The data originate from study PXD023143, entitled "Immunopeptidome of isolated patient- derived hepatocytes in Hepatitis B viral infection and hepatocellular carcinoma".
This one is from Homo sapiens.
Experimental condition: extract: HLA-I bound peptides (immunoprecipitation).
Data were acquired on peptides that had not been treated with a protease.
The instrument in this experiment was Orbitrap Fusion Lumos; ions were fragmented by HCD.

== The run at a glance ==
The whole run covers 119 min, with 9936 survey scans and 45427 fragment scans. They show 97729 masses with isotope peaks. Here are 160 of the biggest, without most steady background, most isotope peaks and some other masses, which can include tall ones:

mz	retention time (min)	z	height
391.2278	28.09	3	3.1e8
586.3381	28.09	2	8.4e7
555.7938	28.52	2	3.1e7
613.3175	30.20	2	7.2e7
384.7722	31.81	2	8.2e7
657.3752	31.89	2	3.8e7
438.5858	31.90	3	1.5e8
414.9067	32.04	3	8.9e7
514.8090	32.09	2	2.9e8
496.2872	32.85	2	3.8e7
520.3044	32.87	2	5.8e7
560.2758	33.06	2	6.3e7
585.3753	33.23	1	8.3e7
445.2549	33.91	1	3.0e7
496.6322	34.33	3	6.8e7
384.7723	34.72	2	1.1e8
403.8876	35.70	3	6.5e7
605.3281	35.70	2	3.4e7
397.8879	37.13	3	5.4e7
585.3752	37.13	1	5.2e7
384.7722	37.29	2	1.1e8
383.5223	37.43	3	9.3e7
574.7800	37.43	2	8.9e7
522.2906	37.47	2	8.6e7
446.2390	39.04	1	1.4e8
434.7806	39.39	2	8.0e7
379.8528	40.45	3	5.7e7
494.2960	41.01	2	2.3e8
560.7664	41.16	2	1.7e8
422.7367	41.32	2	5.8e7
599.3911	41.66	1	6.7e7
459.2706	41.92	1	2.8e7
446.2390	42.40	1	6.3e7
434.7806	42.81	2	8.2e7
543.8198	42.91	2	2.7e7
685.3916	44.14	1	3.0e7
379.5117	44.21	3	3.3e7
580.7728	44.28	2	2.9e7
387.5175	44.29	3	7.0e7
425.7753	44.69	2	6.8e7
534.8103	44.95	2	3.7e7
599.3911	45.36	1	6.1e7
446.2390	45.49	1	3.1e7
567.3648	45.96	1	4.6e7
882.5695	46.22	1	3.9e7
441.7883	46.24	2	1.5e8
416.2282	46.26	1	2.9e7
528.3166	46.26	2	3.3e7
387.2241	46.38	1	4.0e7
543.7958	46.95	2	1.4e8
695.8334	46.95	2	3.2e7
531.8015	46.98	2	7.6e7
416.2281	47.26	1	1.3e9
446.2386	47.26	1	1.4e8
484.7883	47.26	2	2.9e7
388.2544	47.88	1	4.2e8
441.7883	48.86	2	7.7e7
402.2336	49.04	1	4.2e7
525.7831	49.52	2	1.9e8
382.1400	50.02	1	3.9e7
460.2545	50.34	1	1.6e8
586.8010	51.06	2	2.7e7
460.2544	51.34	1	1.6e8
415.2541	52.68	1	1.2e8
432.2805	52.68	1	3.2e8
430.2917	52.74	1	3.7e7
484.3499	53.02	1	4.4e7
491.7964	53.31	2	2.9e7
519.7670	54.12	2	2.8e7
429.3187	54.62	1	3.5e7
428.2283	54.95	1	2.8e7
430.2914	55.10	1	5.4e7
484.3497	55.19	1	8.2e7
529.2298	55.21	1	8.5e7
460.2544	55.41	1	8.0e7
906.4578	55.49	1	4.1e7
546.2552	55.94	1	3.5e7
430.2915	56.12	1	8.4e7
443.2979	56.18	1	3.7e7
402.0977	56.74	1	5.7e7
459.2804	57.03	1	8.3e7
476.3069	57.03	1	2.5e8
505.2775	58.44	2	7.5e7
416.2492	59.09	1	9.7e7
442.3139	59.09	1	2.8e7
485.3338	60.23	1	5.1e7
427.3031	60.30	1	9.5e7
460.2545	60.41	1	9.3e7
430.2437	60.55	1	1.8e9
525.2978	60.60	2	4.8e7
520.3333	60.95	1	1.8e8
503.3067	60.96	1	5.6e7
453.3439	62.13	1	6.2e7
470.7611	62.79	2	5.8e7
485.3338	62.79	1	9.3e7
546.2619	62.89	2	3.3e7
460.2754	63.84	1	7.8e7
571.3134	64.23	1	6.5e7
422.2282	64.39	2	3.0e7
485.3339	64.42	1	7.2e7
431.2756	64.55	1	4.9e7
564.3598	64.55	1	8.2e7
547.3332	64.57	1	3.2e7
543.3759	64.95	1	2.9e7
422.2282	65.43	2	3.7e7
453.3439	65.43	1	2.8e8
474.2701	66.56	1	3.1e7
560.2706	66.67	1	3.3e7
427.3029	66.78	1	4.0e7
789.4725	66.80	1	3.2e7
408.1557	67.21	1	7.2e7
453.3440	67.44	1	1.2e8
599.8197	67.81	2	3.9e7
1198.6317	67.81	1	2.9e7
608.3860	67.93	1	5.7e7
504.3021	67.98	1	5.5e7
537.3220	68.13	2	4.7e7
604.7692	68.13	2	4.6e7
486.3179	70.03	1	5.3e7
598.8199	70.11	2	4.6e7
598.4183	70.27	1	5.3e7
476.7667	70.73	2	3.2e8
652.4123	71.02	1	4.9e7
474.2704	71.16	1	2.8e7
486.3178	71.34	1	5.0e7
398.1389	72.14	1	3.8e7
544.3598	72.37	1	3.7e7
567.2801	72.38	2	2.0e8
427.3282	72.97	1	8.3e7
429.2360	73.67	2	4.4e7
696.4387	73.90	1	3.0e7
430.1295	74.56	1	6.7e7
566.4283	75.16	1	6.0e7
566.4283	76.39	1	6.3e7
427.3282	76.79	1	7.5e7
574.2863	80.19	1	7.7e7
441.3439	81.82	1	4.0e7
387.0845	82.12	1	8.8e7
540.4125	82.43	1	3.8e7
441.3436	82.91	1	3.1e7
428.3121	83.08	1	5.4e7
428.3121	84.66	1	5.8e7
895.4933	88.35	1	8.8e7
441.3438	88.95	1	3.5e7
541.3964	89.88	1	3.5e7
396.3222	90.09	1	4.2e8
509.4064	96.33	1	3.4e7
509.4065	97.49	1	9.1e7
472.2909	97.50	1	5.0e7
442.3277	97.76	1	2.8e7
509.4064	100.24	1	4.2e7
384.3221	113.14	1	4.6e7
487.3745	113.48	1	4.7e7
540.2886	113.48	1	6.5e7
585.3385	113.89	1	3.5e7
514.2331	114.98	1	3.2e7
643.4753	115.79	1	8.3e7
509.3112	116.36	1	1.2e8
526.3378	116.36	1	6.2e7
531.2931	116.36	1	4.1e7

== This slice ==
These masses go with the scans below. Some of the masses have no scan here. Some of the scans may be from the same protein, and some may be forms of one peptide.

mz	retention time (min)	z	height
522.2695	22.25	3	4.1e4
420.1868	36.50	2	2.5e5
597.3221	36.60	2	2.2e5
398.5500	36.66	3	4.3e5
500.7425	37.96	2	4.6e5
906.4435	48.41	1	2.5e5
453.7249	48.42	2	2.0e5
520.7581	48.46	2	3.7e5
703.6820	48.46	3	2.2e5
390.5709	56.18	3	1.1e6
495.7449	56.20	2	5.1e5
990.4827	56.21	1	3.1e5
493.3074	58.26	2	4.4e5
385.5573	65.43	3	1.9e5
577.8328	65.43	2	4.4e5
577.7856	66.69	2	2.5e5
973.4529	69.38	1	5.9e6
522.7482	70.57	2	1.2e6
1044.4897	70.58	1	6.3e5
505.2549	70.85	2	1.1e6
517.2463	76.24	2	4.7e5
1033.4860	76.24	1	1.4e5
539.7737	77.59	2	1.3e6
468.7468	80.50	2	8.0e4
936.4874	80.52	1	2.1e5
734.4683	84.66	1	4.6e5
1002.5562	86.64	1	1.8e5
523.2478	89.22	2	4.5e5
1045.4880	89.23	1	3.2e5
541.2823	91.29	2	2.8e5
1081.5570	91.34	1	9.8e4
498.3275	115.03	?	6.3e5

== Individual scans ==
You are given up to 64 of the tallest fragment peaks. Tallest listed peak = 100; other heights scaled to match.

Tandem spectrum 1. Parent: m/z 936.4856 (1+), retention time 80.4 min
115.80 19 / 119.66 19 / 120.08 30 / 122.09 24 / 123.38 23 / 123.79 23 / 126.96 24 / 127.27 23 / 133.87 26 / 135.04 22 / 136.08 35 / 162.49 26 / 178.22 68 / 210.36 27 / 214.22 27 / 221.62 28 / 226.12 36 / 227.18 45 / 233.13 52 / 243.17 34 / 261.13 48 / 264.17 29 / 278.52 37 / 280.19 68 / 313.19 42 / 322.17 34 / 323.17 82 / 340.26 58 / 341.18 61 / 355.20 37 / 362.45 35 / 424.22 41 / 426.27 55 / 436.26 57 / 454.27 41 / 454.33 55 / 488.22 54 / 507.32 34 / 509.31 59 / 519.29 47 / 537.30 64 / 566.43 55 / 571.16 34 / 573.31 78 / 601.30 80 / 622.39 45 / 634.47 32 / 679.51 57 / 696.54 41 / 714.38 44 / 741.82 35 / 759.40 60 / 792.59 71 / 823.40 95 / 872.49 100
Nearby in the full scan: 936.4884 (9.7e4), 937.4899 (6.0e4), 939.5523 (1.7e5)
Candidate sequences: {"LPGSVM[+15.9949]LGF": "probable, 95%"}
Explained peaks:
y8: 823.40
b4: 355.20
b5: 454.27
b6: 601.30
b7: 714.38
y8-CH4SO: 759.40
b5-H2O: 436.26
b6-CH4SO: 537.30
a5: 426.27
a6: 573.31
prec-CH4SO: 872.49
imm. F: 120.08

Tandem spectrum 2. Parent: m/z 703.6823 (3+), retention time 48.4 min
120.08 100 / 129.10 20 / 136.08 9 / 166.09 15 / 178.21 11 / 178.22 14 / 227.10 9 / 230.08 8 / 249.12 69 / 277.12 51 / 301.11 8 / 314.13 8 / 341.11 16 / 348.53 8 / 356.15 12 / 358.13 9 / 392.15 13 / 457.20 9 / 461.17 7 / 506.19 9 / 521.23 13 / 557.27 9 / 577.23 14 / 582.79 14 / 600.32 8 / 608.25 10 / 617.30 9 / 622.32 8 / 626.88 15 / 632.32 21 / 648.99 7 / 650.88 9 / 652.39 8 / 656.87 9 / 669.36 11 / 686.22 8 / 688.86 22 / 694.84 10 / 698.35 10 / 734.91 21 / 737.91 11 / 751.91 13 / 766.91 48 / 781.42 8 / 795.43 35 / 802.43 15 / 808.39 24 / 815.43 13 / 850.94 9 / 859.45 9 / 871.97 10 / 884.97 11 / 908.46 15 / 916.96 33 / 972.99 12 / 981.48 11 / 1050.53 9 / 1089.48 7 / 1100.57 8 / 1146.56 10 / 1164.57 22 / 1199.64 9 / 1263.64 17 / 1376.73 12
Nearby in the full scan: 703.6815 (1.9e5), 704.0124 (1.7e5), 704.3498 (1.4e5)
Candidate sequences: {"FEDNAGVIVNNKGEM[+15.9949]KGSAI": "secure, 99%"}
Explained peaks:
y6: 622.32
y8: 808.39
y10: 1050.53
y11: 1164.57
y11²⁺: 582.79
y12: 1263.64
y12²⁺: 632.32
y13: 1376.73
y13²⁺: 688.86
y15²⁺: 766.91
y16²⁺: 802.43
y17²⁺: 859.45
y18²⁺: 916.96
y19²⁺: 981.48
b2: 277.12
b3: 392.15
b4: 506.19
b5: 577.23
y11-CH4SO: 1100.57
y11-H2O: 1146.56
y12-CH4SO: 1199.64
y12-CH4SO²⁺: 600.32
y13-CH4SO²⁺: 656.87
y15-CH4SO²⁺: 734.91
y17-NH3²⁺: 850.94
y18-CH4SO²⁺: 884.97
y18-NH3²⁺: 908.46
a2: 249.12
internal DN: 230.08
internal DNA: 301.11
internal DNAG: 358.13
imm. F: 120.08

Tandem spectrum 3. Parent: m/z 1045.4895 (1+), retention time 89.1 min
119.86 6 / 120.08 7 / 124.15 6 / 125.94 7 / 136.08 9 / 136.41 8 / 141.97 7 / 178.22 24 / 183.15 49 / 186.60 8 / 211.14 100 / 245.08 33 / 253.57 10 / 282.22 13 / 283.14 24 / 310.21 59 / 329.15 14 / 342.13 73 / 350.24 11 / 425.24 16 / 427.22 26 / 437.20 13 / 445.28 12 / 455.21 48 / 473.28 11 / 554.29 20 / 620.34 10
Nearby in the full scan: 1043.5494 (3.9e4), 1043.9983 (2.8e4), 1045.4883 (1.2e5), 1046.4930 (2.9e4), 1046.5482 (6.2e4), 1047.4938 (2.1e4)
Candidate sequences: {"DEPLVYFY": "secure, 99%"}
Explained peaks:
y2: 329.15
b2: 245.08
b3: 342.13
b4: 455.21
b5: 554.29
b4-H2O: 437.20
a4: 427.22
internal PLV: 310.21
internal PLVY: 473.28
internal PLVYF: 620.34
imm. F: 120.08
imm. Y: 136.08

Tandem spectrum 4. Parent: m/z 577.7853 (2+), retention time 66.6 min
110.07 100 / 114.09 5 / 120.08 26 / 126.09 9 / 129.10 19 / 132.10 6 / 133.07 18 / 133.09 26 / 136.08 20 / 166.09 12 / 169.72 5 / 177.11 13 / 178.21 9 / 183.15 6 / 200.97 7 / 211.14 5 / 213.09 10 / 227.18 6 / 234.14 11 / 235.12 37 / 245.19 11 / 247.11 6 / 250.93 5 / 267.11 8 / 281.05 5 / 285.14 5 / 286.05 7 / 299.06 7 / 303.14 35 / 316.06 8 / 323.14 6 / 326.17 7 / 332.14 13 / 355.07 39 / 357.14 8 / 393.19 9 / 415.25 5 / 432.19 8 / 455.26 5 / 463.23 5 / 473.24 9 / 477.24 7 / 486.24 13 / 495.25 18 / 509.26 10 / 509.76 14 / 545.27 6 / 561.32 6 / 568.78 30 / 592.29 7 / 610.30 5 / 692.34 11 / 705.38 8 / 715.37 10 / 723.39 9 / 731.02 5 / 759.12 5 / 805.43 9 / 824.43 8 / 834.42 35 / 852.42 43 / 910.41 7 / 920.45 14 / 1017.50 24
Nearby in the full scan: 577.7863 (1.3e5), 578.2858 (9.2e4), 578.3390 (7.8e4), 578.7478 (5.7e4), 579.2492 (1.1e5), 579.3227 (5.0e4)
Candidate sequences: {"HPDIFIEHF": "secure, 99%"}
Explained peaks:
y1: 166.09
y2: 303.14
y3: 432.19
y4: 545.27
y5: 692.34
y6: 805.43
y7: 920.45
y8: 1017.50
y8²⁺: 509.26
b2: 235.12
b4: 463.23
b5: 610.30
b6: 723.39
b7: 852.42
b8²⁺: 495.25
y2-H2O: 285.14
b3-H2O: 332.14
b5-H2O: 592.29
b6-H2O: 705.38
b7-H2O: 834.42
b8-H2O²⁺: 486.24
a7: 824.43
prec-H2O²⁺: 568.78
internal PD: 213.09
internal EH: 267.11
internal PDI: 326.17
internal PDIF: 473.24
internal PDIFIE: 715.37
imm. H: 110.07
imm. F: 120.08

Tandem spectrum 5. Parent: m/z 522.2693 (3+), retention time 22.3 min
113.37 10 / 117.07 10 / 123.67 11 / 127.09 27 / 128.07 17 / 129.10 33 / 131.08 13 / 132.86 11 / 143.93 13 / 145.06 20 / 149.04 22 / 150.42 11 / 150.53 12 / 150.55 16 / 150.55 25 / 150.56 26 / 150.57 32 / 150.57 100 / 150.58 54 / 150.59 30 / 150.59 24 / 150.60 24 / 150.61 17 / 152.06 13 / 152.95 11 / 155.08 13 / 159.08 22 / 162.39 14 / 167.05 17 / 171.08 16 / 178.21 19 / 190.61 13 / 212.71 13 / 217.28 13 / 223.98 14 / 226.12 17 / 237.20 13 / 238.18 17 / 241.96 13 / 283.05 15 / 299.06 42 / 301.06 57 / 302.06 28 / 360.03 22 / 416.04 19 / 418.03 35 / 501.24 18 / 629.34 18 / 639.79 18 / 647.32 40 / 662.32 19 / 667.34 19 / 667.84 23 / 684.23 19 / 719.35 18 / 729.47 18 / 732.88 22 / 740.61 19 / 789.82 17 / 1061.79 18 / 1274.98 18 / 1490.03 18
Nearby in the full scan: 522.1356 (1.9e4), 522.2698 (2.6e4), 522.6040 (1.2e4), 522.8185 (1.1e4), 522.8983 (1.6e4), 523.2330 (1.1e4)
Candidate sequences: not identified

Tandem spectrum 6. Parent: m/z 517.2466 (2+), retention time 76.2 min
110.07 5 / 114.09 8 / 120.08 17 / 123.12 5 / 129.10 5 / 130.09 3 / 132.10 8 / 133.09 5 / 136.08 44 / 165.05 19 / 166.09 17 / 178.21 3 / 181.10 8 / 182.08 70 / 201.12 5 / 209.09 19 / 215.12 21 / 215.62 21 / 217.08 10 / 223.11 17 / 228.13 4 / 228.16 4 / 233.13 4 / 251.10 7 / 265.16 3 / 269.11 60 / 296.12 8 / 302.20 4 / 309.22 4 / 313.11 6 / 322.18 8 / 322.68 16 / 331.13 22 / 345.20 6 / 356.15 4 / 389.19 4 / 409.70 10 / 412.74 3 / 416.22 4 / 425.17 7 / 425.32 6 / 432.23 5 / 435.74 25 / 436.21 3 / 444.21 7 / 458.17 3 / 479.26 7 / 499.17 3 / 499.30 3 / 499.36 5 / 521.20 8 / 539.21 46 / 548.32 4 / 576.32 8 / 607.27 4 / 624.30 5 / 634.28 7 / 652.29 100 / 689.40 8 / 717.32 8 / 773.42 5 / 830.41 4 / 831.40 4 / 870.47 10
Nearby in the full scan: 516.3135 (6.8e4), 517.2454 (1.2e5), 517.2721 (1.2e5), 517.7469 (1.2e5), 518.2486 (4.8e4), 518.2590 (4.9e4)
Candidate sequences: {"[-17.0265]-QPSENLISY": "secure, 99%"}
Explained peaks:
y1: 182.08
y2: 269.11
b2: 209.09
b3: 296.12
b4: 425.17
b5: 539.21
b6: 652.29
y2-H2O: 251.10
b5-H2O: 521.20
b6-H2O: 634.28
a2: 181.10
a6: 624.30
internal IS: 201.12
internal SE: 217.08
internal NL: 228.13
internal SEN-H2O: 313.11
internal SEN: 331.13
internal SENL: 444.21
imm. Y: 136.08

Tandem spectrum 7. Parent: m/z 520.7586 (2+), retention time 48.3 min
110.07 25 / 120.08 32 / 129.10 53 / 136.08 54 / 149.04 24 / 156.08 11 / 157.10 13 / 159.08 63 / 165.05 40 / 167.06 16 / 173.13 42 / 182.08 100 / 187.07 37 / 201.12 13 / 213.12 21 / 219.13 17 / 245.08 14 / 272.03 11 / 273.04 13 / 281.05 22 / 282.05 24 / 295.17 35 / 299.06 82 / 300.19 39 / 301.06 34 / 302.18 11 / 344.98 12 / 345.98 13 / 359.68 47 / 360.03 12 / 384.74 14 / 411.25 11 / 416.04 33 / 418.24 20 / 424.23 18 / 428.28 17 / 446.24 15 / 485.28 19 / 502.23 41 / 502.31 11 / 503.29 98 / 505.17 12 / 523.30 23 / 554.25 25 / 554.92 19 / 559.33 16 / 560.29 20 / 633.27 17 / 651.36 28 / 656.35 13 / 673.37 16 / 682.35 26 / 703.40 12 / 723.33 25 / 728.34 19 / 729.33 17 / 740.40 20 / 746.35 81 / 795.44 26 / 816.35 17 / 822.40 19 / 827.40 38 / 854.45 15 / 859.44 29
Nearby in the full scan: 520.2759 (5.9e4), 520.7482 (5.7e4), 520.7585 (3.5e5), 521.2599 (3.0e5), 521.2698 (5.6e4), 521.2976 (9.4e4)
Candidate sequences: {"DANGM[+15.9949]KILY": "secure, 99%"}
Explained peaks:
y1: 182.08
y2: 295.17
y6: 740.40
y7: 854.45
b2: 187.07
b5: 505.17
b6: 633.27
b7: 746.35
b8: 859.44
b7-CH4SO: 682.35
b7-H2O: 728.34
b7-NH3: 729.33
b8-CH4SO: 795.44
a2: 159.08
internal GM[+15.9949]KI: 446.24
internal M[+15.9949]KIL: 502.31
imm. Y: 136.08

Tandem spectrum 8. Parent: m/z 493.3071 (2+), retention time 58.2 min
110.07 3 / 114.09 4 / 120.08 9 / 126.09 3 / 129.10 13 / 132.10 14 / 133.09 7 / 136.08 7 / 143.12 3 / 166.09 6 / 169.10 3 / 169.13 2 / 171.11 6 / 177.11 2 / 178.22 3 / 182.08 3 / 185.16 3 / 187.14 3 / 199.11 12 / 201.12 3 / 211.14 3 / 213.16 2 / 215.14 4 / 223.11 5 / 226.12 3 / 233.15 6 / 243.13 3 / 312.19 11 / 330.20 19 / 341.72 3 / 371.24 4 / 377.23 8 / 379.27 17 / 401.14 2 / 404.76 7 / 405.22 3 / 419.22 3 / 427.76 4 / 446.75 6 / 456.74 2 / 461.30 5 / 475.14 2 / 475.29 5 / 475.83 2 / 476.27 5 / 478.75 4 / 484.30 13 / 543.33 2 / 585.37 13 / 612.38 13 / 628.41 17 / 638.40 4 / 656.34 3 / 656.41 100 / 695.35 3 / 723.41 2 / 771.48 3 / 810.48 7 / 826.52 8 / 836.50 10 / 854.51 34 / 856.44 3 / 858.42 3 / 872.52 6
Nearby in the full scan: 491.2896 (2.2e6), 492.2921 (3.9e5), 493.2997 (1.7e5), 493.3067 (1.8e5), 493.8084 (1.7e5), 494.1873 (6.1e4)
Candidate sequences: {"ITRITAPTL": "secure, 99%"}
Explained peaks:
y1: 132.10
y2: 233.15
y3: 330.20
y7: 771.48
y8: 872.52
b2: 215.14
b3: 371.24
b5: 585.37
b6: 656.41
b7²⁺: 377.23
b8: 854.51
b8²⁺: 427.76
y1-H2O: 114.09
y3-H2O: 312.19
b6-H2O: 638.40
b8-H2O: 836.50
a2: 187.14
a6: 628.41
a8: 826.52
prec-H2O²⁺: 484.30
internal AP: 169.10
internal PT-CO: 171.11
internal PT: 199.11

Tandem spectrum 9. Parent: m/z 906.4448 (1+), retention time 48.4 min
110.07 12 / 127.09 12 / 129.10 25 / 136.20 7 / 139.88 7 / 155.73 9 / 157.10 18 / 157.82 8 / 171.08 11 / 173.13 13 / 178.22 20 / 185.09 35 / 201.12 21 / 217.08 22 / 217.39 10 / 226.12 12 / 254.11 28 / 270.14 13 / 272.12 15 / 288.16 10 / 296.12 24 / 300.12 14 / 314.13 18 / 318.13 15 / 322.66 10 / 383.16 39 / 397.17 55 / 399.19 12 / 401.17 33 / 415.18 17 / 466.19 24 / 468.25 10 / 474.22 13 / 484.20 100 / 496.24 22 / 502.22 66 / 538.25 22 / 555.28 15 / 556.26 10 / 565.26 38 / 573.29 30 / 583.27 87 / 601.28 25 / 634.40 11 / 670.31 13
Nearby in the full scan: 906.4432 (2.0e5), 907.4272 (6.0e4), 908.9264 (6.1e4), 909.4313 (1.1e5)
Candidate sequences: {"SPSETVSSL": "secure, 99%"}
Explained peaks:
b2: 185.09
b3: 272.12
b4: 401.17
b5: 502.22
b6: 601.28
y2-H2O: 201.12
y3-H2O: 288.16
b4-H2O: 383.16
b5-H2O: 484.20
b6-H2O: 583.27
b7-H2O: 670.31
a2: 157.10
a5: 474.22
a6: 573.29
internal SE: 217.08
internal PSE-H2O: 296.12
internal SET-H2O: 300.12
internal PSE: 314.13
internal SET: 318.13
internal PSET: 415.18

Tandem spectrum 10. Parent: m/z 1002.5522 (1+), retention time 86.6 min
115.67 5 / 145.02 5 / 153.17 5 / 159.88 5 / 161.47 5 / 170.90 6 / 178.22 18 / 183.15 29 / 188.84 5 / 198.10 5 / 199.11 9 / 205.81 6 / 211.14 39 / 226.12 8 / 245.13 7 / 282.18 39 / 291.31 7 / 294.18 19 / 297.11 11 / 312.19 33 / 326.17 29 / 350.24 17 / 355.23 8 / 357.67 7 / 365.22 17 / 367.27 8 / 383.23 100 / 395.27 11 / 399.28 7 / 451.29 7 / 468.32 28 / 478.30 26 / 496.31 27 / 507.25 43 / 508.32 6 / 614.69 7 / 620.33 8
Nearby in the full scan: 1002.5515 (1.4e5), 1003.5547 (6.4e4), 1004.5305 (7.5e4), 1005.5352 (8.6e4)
Candidate sequences: {"TPLALPLDY": "secure, 99%"}
Explained peaks:
y2: 297.11
y4: 507.25
y5: 620.33
b2: 199.11
b3: 312.19
b4: 383.23
b5: 496.31
b4-H2O: 365.22
b5-H2O: 478.30
a4: 355.23
a5: 468.32
internal PL-CO: 183.15
internal PL: 211.14
internal PLA: 282.18
internal PLD: 326.17
internal PLAL: 395.27

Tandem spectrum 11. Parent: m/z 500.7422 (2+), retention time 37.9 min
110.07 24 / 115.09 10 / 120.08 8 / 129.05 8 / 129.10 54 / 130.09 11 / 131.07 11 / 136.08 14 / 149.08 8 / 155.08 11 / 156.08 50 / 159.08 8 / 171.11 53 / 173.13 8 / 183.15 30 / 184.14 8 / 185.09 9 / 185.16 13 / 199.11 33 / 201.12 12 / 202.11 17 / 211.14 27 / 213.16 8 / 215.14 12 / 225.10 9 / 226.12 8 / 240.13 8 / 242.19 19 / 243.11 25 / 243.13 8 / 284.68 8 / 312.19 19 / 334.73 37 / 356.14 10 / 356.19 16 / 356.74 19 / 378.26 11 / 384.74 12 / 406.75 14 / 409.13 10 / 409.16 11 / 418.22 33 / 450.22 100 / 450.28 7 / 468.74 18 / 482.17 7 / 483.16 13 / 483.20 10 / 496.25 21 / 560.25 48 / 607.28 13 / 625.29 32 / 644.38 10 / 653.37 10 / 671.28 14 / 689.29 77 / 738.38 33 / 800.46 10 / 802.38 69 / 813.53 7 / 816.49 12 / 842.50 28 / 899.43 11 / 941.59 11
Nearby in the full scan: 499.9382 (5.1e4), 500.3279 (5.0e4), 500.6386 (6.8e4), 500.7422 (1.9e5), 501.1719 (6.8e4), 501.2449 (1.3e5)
Candidate sequences: {"TPIEGM[+15.9949]LSH": "secure, 99%"}
Explained peaks:
y1: 156.08
y2: 243.11
y3: 356.19
y5: 560.25
y6: 689.29
y7: 802.38
y8: 899.43
y8²⁺: 450.22
b2: 199.11
b3: 312.19
y2-H2O: 225.10
y5-CH4SO: 496.25
y6-CH4SO: 625.29
y6-H2O: 671.28
y7-CH4SO: 738.38
y8-CH4SO²⁺: 418.22
a2: 171.11
prec-CH4SO²⁺: 468.74
internal LS-CO: 173.13
internal PI-CO: 183.15
internal LS: 201.12
internal PI: 211.14
internal IE-CO: 215.14
internal IE: 243.13
imm. H: 110.07

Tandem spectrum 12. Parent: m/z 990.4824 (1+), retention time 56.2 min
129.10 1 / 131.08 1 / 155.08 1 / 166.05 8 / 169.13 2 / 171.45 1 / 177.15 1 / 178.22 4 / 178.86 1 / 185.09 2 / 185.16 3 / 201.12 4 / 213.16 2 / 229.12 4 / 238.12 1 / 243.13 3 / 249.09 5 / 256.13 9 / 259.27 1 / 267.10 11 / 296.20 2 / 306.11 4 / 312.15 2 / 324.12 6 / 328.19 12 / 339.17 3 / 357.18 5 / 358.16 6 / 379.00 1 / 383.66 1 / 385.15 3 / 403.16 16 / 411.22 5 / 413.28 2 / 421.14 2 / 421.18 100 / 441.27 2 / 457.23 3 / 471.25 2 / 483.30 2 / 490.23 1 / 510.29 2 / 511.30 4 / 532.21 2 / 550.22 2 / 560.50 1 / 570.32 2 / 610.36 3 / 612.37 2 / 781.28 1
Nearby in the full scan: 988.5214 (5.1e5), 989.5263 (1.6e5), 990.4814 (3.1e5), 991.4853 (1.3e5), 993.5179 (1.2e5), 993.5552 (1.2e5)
Candidate sequences: {"LVDLEPGTM[+15.9949]": "secure, 99%"}
Explained peaks:
y1: 166.05
y2: 267.10
y3: 324.12
y4: 421.18
y5: 550.22
b2: 213.16
b3: 328.19
b4: 441.27
b5: 570.32
y2-H2O: 249.09
y3-H2O: 306.11
y4-CH4SO: 357.18
y4-H2O: 403.16
y5-H2O: 532.21
a2: 185.16
a4: 413.28
internal PG: 155.08
internal DL-CO: 201.12
internal DL: 229.12
internal PGT-H2O: 238.12
internal LE: 243.13
internal PGT: 256.13
internal DLE: 358.16
internal VDLE: 457.23

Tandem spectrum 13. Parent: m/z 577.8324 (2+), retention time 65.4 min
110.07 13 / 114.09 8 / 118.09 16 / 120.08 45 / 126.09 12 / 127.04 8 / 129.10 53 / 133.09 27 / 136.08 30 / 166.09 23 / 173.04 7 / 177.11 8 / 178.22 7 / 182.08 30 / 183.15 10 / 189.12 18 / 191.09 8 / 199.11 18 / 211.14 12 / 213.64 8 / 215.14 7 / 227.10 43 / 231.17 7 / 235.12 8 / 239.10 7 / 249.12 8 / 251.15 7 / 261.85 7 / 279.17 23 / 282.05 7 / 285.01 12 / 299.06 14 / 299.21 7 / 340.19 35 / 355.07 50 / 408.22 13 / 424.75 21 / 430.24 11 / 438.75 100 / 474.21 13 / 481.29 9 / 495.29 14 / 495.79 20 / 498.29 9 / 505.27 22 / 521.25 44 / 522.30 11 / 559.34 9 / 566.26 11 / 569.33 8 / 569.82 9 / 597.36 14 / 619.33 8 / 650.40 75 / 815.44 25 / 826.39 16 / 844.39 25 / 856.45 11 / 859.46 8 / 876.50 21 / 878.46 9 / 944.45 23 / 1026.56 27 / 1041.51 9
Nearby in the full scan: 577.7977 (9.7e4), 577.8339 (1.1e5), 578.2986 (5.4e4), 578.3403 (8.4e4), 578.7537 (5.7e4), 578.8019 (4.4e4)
Candidate sequences: {"KGITLHPELF": "secure, 99%"}
Explained peaks:
y1: 166.09
y2: 279.17
y4: 505.27
y7: 856.45
y9: 1026.56
b3: 299.21
b6: 650.40
b8: 876.50
b8²⁺: 438.75
b9²⁺: 495.29
b8-NH3: 859.46
b8-NH3²⁺: 430.24
internal PEL: 340.19
imm. H: 110.07
imm. F: 120.08

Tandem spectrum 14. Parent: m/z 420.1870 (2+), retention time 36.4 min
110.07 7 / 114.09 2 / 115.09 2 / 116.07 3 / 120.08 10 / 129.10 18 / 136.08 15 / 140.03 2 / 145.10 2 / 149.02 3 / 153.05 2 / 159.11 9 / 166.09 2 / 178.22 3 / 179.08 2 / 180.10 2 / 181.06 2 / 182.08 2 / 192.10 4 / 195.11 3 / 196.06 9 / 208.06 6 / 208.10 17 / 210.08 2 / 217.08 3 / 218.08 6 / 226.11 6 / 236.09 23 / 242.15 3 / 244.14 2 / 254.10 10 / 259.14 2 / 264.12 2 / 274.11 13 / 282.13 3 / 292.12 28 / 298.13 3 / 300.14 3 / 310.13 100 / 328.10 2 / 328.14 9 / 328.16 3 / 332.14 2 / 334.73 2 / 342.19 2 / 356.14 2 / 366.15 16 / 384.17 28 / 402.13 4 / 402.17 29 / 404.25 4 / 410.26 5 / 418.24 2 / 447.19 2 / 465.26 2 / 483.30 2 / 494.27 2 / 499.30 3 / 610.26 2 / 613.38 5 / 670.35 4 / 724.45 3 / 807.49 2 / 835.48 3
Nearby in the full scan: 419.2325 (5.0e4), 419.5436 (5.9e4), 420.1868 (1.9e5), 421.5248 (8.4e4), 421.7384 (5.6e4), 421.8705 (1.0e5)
Candidate sequences: unidentified

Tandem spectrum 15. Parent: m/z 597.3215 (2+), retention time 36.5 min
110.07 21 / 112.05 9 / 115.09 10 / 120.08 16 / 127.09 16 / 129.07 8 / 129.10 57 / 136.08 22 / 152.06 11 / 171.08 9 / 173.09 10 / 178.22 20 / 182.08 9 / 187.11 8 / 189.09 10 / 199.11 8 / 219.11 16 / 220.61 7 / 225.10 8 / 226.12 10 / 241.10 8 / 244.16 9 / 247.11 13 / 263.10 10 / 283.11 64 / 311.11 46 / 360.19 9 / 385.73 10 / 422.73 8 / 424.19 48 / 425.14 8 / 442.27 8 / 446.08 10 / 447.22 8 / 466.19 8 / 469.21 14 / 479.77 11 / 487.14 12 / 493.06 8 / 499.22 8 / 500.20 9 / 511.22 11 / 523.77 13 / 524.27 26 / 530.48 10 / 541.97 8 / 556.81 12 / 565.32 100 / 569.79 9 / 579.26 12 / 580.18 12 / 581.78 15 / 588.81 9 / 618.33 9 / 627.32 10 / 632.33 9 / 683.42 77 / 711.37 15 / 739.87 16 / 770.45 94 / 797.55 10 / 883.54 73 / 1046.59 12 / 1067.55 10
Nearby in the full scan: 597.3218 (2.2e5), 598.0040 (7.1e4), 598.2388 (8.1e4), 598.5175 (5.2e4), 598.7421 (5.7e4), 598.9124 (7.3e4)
Candidate sequences: {"M[+15.9949]YLSPVRSPK": "secure, 99%"}
Explained peaks:
y2: 244.16
y6: 683.42
y7: 770.45
y7²⁺: 385.73
y8: 883.54
y8²⁺: 442.27
y9: 1046.59
b2: 311.11
b3: 424.19
b4: 511.22
b9²⁺: 524.27
y1-H2O: 129.10
b2-CH4SO: 247.11
b3-CH4SO: 360.19
b4-CH4SO: 447.22
a2: 283.11
prec-CH4SO²⁺: 565.32
prec-NH3²⁺: 588.81
imm. Y: 136.08

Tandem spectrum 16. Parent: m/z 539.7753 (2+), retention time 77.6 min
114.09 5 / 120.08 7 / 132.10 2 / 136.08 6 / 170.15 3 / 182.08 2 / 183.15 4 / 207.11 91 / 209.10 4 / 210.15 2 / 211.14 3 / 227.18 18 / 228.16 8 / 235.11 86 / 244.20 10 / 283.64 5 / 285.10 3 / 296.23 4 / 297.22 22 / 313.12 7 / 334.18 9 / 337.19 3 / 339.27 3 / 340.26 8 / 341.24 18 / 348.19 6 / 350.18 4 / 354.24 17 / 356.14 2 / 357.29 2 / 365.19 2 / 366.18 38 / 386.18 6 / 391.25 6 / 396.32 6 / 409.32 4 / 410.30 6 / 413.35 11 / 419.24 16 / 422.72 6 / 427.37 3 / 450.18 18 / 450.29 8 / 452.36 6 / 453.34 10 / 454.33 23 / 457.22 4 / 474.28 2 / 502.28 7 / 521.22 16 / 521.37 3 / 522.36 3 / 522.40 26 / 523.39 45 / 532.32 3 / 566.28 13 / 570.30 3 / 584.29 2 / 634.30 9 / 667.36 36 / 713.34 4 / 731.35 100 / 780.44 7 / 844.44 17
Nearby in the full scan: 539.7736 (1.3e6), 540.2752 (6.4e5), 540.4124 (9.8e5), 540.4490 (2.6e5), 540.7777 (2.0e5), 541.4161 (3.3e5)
Candidate sequences: {"SFLPLAHM[+15.9949]F": "secure, 99%"}
Explained peaks:
y2: 313.12
y3: 450.18
y4: 521.22
y5: 634.30
y6: 731.35
y6²⁺: 366.18
y7: 844.44
y7²⁺: 422.72
b2: 235.11
b3: 348.19
y3-CH4SO: 386.18
y4-CH4SO: 457.22
y5-CH4SO: 570.30
y6-CH4SO: 667.36
y6-CH4SO²⁺: 334.18
y7-CH4SO: 780.44
a2: 207.11
internal LP-CO: 183.15
internal AH: 209.10
internal LP: 211.14
internal HM[+15.9949]: 285.10
internal AHM[+15.9949]: 356.14
internal PLAH: 419.24
internal PLAHM[+15.9949]: 566.28
imm. F: 120.08

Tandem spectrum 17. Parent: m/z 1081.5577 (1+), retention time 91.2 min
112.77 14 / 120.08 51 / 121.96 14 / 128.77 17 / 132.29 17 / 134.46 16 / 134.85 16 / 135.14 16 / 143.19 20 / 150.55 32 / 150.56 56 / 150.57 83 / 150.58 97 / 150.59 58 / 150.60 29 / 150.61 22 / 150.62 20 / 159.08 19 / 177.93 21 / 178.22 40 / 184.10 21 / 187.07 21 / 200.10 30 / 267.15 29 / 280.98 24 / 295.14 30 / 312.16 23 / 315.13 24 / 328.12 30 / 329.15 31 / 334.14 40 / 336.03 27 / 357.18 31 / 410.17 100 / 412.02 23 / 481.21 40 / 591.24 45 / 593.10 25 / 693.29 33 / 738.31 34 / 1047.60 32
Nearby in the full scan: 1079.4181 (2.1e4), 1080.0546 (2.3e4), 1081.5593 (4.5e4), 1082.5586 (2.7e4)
Candidate sequences: {"FFDAQEVLL": "probable, 90%"}
Explained peaks:
b2: 295.14
b3: 410.17
b4: 481.21
b6: 738.31
a2: 267.15
internal DAQ: 315.13
internal AQE: 329.15
internal FDA: 334.14
internal QEV: 357.18
imm. F: 120.08

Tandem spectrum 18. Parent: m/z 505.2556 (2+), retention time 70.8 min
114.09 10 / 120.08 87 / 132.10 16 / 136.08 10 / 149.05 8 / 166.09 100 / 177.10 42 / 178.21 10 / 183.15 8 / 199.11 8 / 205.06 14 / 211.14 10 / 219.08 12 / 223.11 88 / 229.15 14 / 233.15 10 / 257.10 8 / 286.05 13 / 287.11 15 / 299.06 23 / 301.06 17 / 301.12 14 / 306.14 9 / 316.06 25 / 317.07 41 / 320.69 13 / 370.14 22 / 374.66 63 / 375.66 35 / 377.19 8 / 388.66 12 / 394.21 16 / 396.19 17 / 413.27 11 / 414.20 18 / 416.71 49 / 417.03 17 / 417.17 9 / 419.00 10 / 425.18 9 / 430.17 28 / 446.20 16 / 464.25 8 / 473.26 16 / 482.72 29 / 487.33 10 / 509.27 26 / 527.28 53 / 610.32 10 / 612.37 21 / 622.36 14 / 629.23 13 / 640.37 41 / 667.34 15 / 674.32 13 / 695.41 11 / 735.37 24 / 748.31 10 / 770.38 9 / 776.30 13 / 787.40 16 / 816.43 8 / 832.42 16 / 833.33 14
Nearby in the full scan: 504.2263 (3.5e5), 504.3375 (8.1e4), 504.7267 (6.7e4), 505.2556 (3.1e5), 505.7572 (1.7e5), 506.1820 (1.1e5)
Candidate sequences: {"LPTNTLM[+15.9949]GF": "secure, 99%"}
Explained peaks:
y1: 166.09
y2: 223.11
y3: 370.14
b2: 211.14
b5: 527.28
b6: 640.37
b7: 787.40
y3-CH4SO: 306.14
y7-CH4SO: 735.37
y8-CH4SO: 832.42
b5-H2O: 509.27
b6-H2O: 622.36
b7-NH3: 770.38
a2: 183.15
a6: 612.37
prec-CH4SO²⁺: 473.26
internal PTNT: 414.20
internal PTNTLM[+15.9949]: 674.32
imm. F: 120.08

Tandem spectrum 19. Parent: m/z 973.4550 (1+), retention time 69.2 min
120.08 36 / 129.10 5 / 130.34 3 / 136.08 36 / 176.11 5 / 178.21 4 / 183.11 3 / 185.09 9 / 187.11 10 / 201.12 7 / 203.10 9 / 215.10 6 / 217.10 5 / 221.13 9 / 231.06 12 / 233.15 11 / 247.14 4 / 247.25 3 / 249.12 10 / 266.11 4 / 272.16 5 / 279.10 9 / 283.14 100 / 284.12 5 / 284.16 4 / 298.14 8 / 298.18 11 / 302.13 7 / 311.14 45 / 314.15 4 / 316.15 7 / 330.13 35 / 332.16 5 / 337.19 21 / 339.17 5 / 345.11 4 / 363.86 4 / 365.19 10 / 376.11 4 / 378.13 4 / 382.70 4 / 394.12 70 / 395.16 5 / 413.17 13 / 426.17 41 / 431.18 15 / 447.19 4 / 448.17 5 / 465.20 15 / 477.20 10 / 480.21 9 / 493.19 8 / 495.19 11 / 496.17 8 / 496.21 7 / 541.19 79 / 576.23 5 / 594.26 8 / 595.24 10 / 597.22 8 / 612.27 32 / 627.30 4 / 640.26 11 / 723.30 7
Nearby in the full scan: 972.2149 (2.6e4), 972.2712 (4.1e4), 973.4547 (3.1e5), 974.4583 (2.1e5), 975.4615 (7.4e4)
Candidate sequences: {"FYDDVTTL": "secure, 98%"}
Explained peaks:
y2: 233.15
b2: 311.14
b3: 426.17
b4: 541.19
b5: 640.26
b6-H2O: 723.30
a2: 283.14
a5: 612.27
internal VT-H2O: 183.11
internal TT-H2O: 185.09
internal DV-CO: 187.11
internal VT: 201.12
internal TT: 203.10
internal DV: 215.10
internal DD: 231.06
internal YD: 279.10
internal DVT-H2O: 298.14
internal DVT: 316.15
internal DDV: 330.13
internal YDD: 394.12
internal DDVT: 431.18
internal YDDV: 493.19
imm. F: 120.08
imm. Y: 136.08

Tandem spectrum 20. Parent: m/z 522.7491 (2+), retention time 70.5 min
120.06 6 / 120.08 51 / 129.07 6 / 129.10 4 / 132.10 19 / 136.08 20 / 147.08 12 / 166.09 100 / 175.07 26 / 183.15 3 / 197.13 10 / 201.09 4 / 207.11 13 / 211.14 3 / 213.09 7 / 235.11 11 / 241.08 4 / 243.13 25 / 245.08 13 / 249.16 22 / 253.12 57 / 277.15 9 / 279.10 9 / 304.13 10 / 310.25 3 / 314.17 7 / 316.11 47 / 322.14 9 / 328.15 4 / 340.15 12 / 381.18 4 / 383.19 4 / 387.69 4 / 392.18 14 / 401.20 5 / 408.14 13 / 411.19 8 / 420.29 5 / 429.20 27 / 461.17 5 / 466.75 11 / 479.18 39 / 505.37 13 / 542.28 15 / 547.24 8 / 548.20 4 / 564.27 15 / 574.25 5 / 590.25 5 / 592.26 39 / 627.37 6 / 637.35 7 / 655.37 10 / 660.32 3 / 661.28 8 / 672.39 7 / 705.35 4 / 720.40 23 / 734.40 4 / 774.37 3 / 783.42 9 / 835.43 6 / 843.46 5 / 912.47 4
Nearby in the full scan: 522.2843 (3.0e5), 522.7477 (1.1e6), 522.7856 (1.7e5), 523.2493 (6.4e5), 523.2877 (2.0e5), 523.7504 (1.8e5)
Candidate sequences: {"IYDEAISSF": "secure, 99%"}
Explained peaks:
y1: 166.09
y2: 253.12
y3: 340.15
b2: 277.15
b3: 392.18
b5: 592.26
b6: 705.35
y2-H2O: 235.11
y3-H2O: 322.14
b5-H2O: 574.25
b7-H2O: 774.37
a2: 249.16
a5: 564.27
internal SS-CO: 147.08
internal SS: 175.07
internal EA: 201.09
internal DE: 245.08
internal YD: 279.10
internal EAI: 314.17
internal DEA: 316.11
internal EAIS: 401.20
internal YDE: 408.14
internal DEAI: 429.20
internal YDEA: 479.18
imm. F: 120.08
imm. Y: 136.08

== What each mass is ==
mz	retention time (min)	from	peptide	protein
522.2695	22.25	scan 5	unassigned	-
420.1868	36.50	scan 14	unassigned	-
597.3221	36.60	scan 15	M[+15.9949]YLSPVRSPK	RB1
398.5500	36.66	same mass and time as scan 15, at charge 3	M[+15.9949]YLSPVRSPK	RB1
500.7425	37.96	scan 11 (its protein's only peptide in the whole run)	TPIEGM[+15.9949]LSH	PA2G4 (rests on one peptide)
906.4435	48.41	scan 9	SPSETVSSL	SHQ1
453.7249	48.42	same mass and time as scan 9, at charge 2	SPSETVSSL	SHQ1
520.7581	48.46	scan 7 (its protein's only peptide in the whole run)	DANGM[+15.9949]KILY	AGTPBP1 (rests on one peptide)
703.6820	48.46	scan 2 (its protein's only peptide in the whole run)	FEDNAGVIVNNKGEM[+15.9949]KGSAI	RPL23 (rests on one peptide)
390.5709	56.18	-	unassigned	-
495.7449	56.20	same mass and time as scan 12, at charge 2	LVDLEPGTM[+15.9949]	TUBB (or a close relative)
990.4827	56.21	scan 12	LVDLEPGTM[+15.9949]	TUBB (or a close relative)
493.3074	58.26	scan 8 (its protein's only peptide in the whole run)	ITRITAPTL	SERINC3 (rests on one peptide)
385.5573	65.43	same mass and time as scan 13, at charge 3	KGITLHPELF	ACSL1
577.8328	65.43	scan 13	KGITLHPELF	ACSL1
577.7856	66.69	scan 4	HPDIFIEHF	DEPDC7
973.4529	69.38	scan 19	FYDDVTTL	ACSL1
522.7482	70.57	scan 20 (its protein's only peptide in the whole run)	IYDEAISSF	TUBE1 (rests on one peptide)
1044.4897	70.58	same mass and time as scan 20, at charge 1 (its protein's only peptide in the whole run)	IYDEAISSF	TUBE1 (rests on one peptide)
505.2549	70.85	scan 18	LPTNTLM[+15.9949]GF	ACSL1
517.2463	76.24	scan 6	[-17.0265]-QPSENLISY	RB1
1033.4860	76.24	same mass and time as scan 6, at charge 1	[-17.0265]-QPSENLISY	RB1
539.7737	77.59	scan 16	SFLPLAHM[+15.9949]F	ACSL1 (or a close relative)
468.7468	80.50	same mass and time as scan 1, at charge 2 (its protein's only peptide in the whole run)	LPGSVM[+15.9949]LGF	IFI35 (rests on one peptide)
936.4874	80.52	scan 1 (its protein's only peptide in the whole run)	LPGSVM[+15.9949]LGF	IFI35 (rests on one peptide)
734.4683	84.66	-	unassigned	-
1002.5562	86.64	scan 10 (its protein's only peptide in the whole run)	TPLALPLDY	TMEM11 (rests on one peptide)
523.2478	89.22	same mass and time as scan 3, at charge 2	DEPLVYFY	ACSL1
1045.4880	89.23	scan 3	DEPLVYFY	ACSL1
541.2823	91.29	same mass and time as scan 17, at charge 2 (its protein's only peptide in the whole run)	FFDAQEVLL	OSBPL3 (or a close relative) (rests on one peptide)
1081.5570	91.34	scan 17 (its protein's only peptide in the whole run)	FFDAQEVLL	OSBPL3 (or a close relative) (rests on one peptide)
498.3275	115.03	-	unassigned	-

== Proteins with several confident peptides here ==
- Scans 3, 13, 16, 18 and 19: 5 peptides of Long-chain-fatty-acid--CoA ligase 1 (ACSL1, P33121). These scans cover residues 25-33, 79-92, 318-326 and 654-663 of its 698 residues. 1 of the peptides could also come from a close relative.
- Scans 6 and 15: 2 peptides of Retinoblastoma-associated protein (RB1, P06400). These scans cover residues 395-403 and 605-614 of its 928 residues.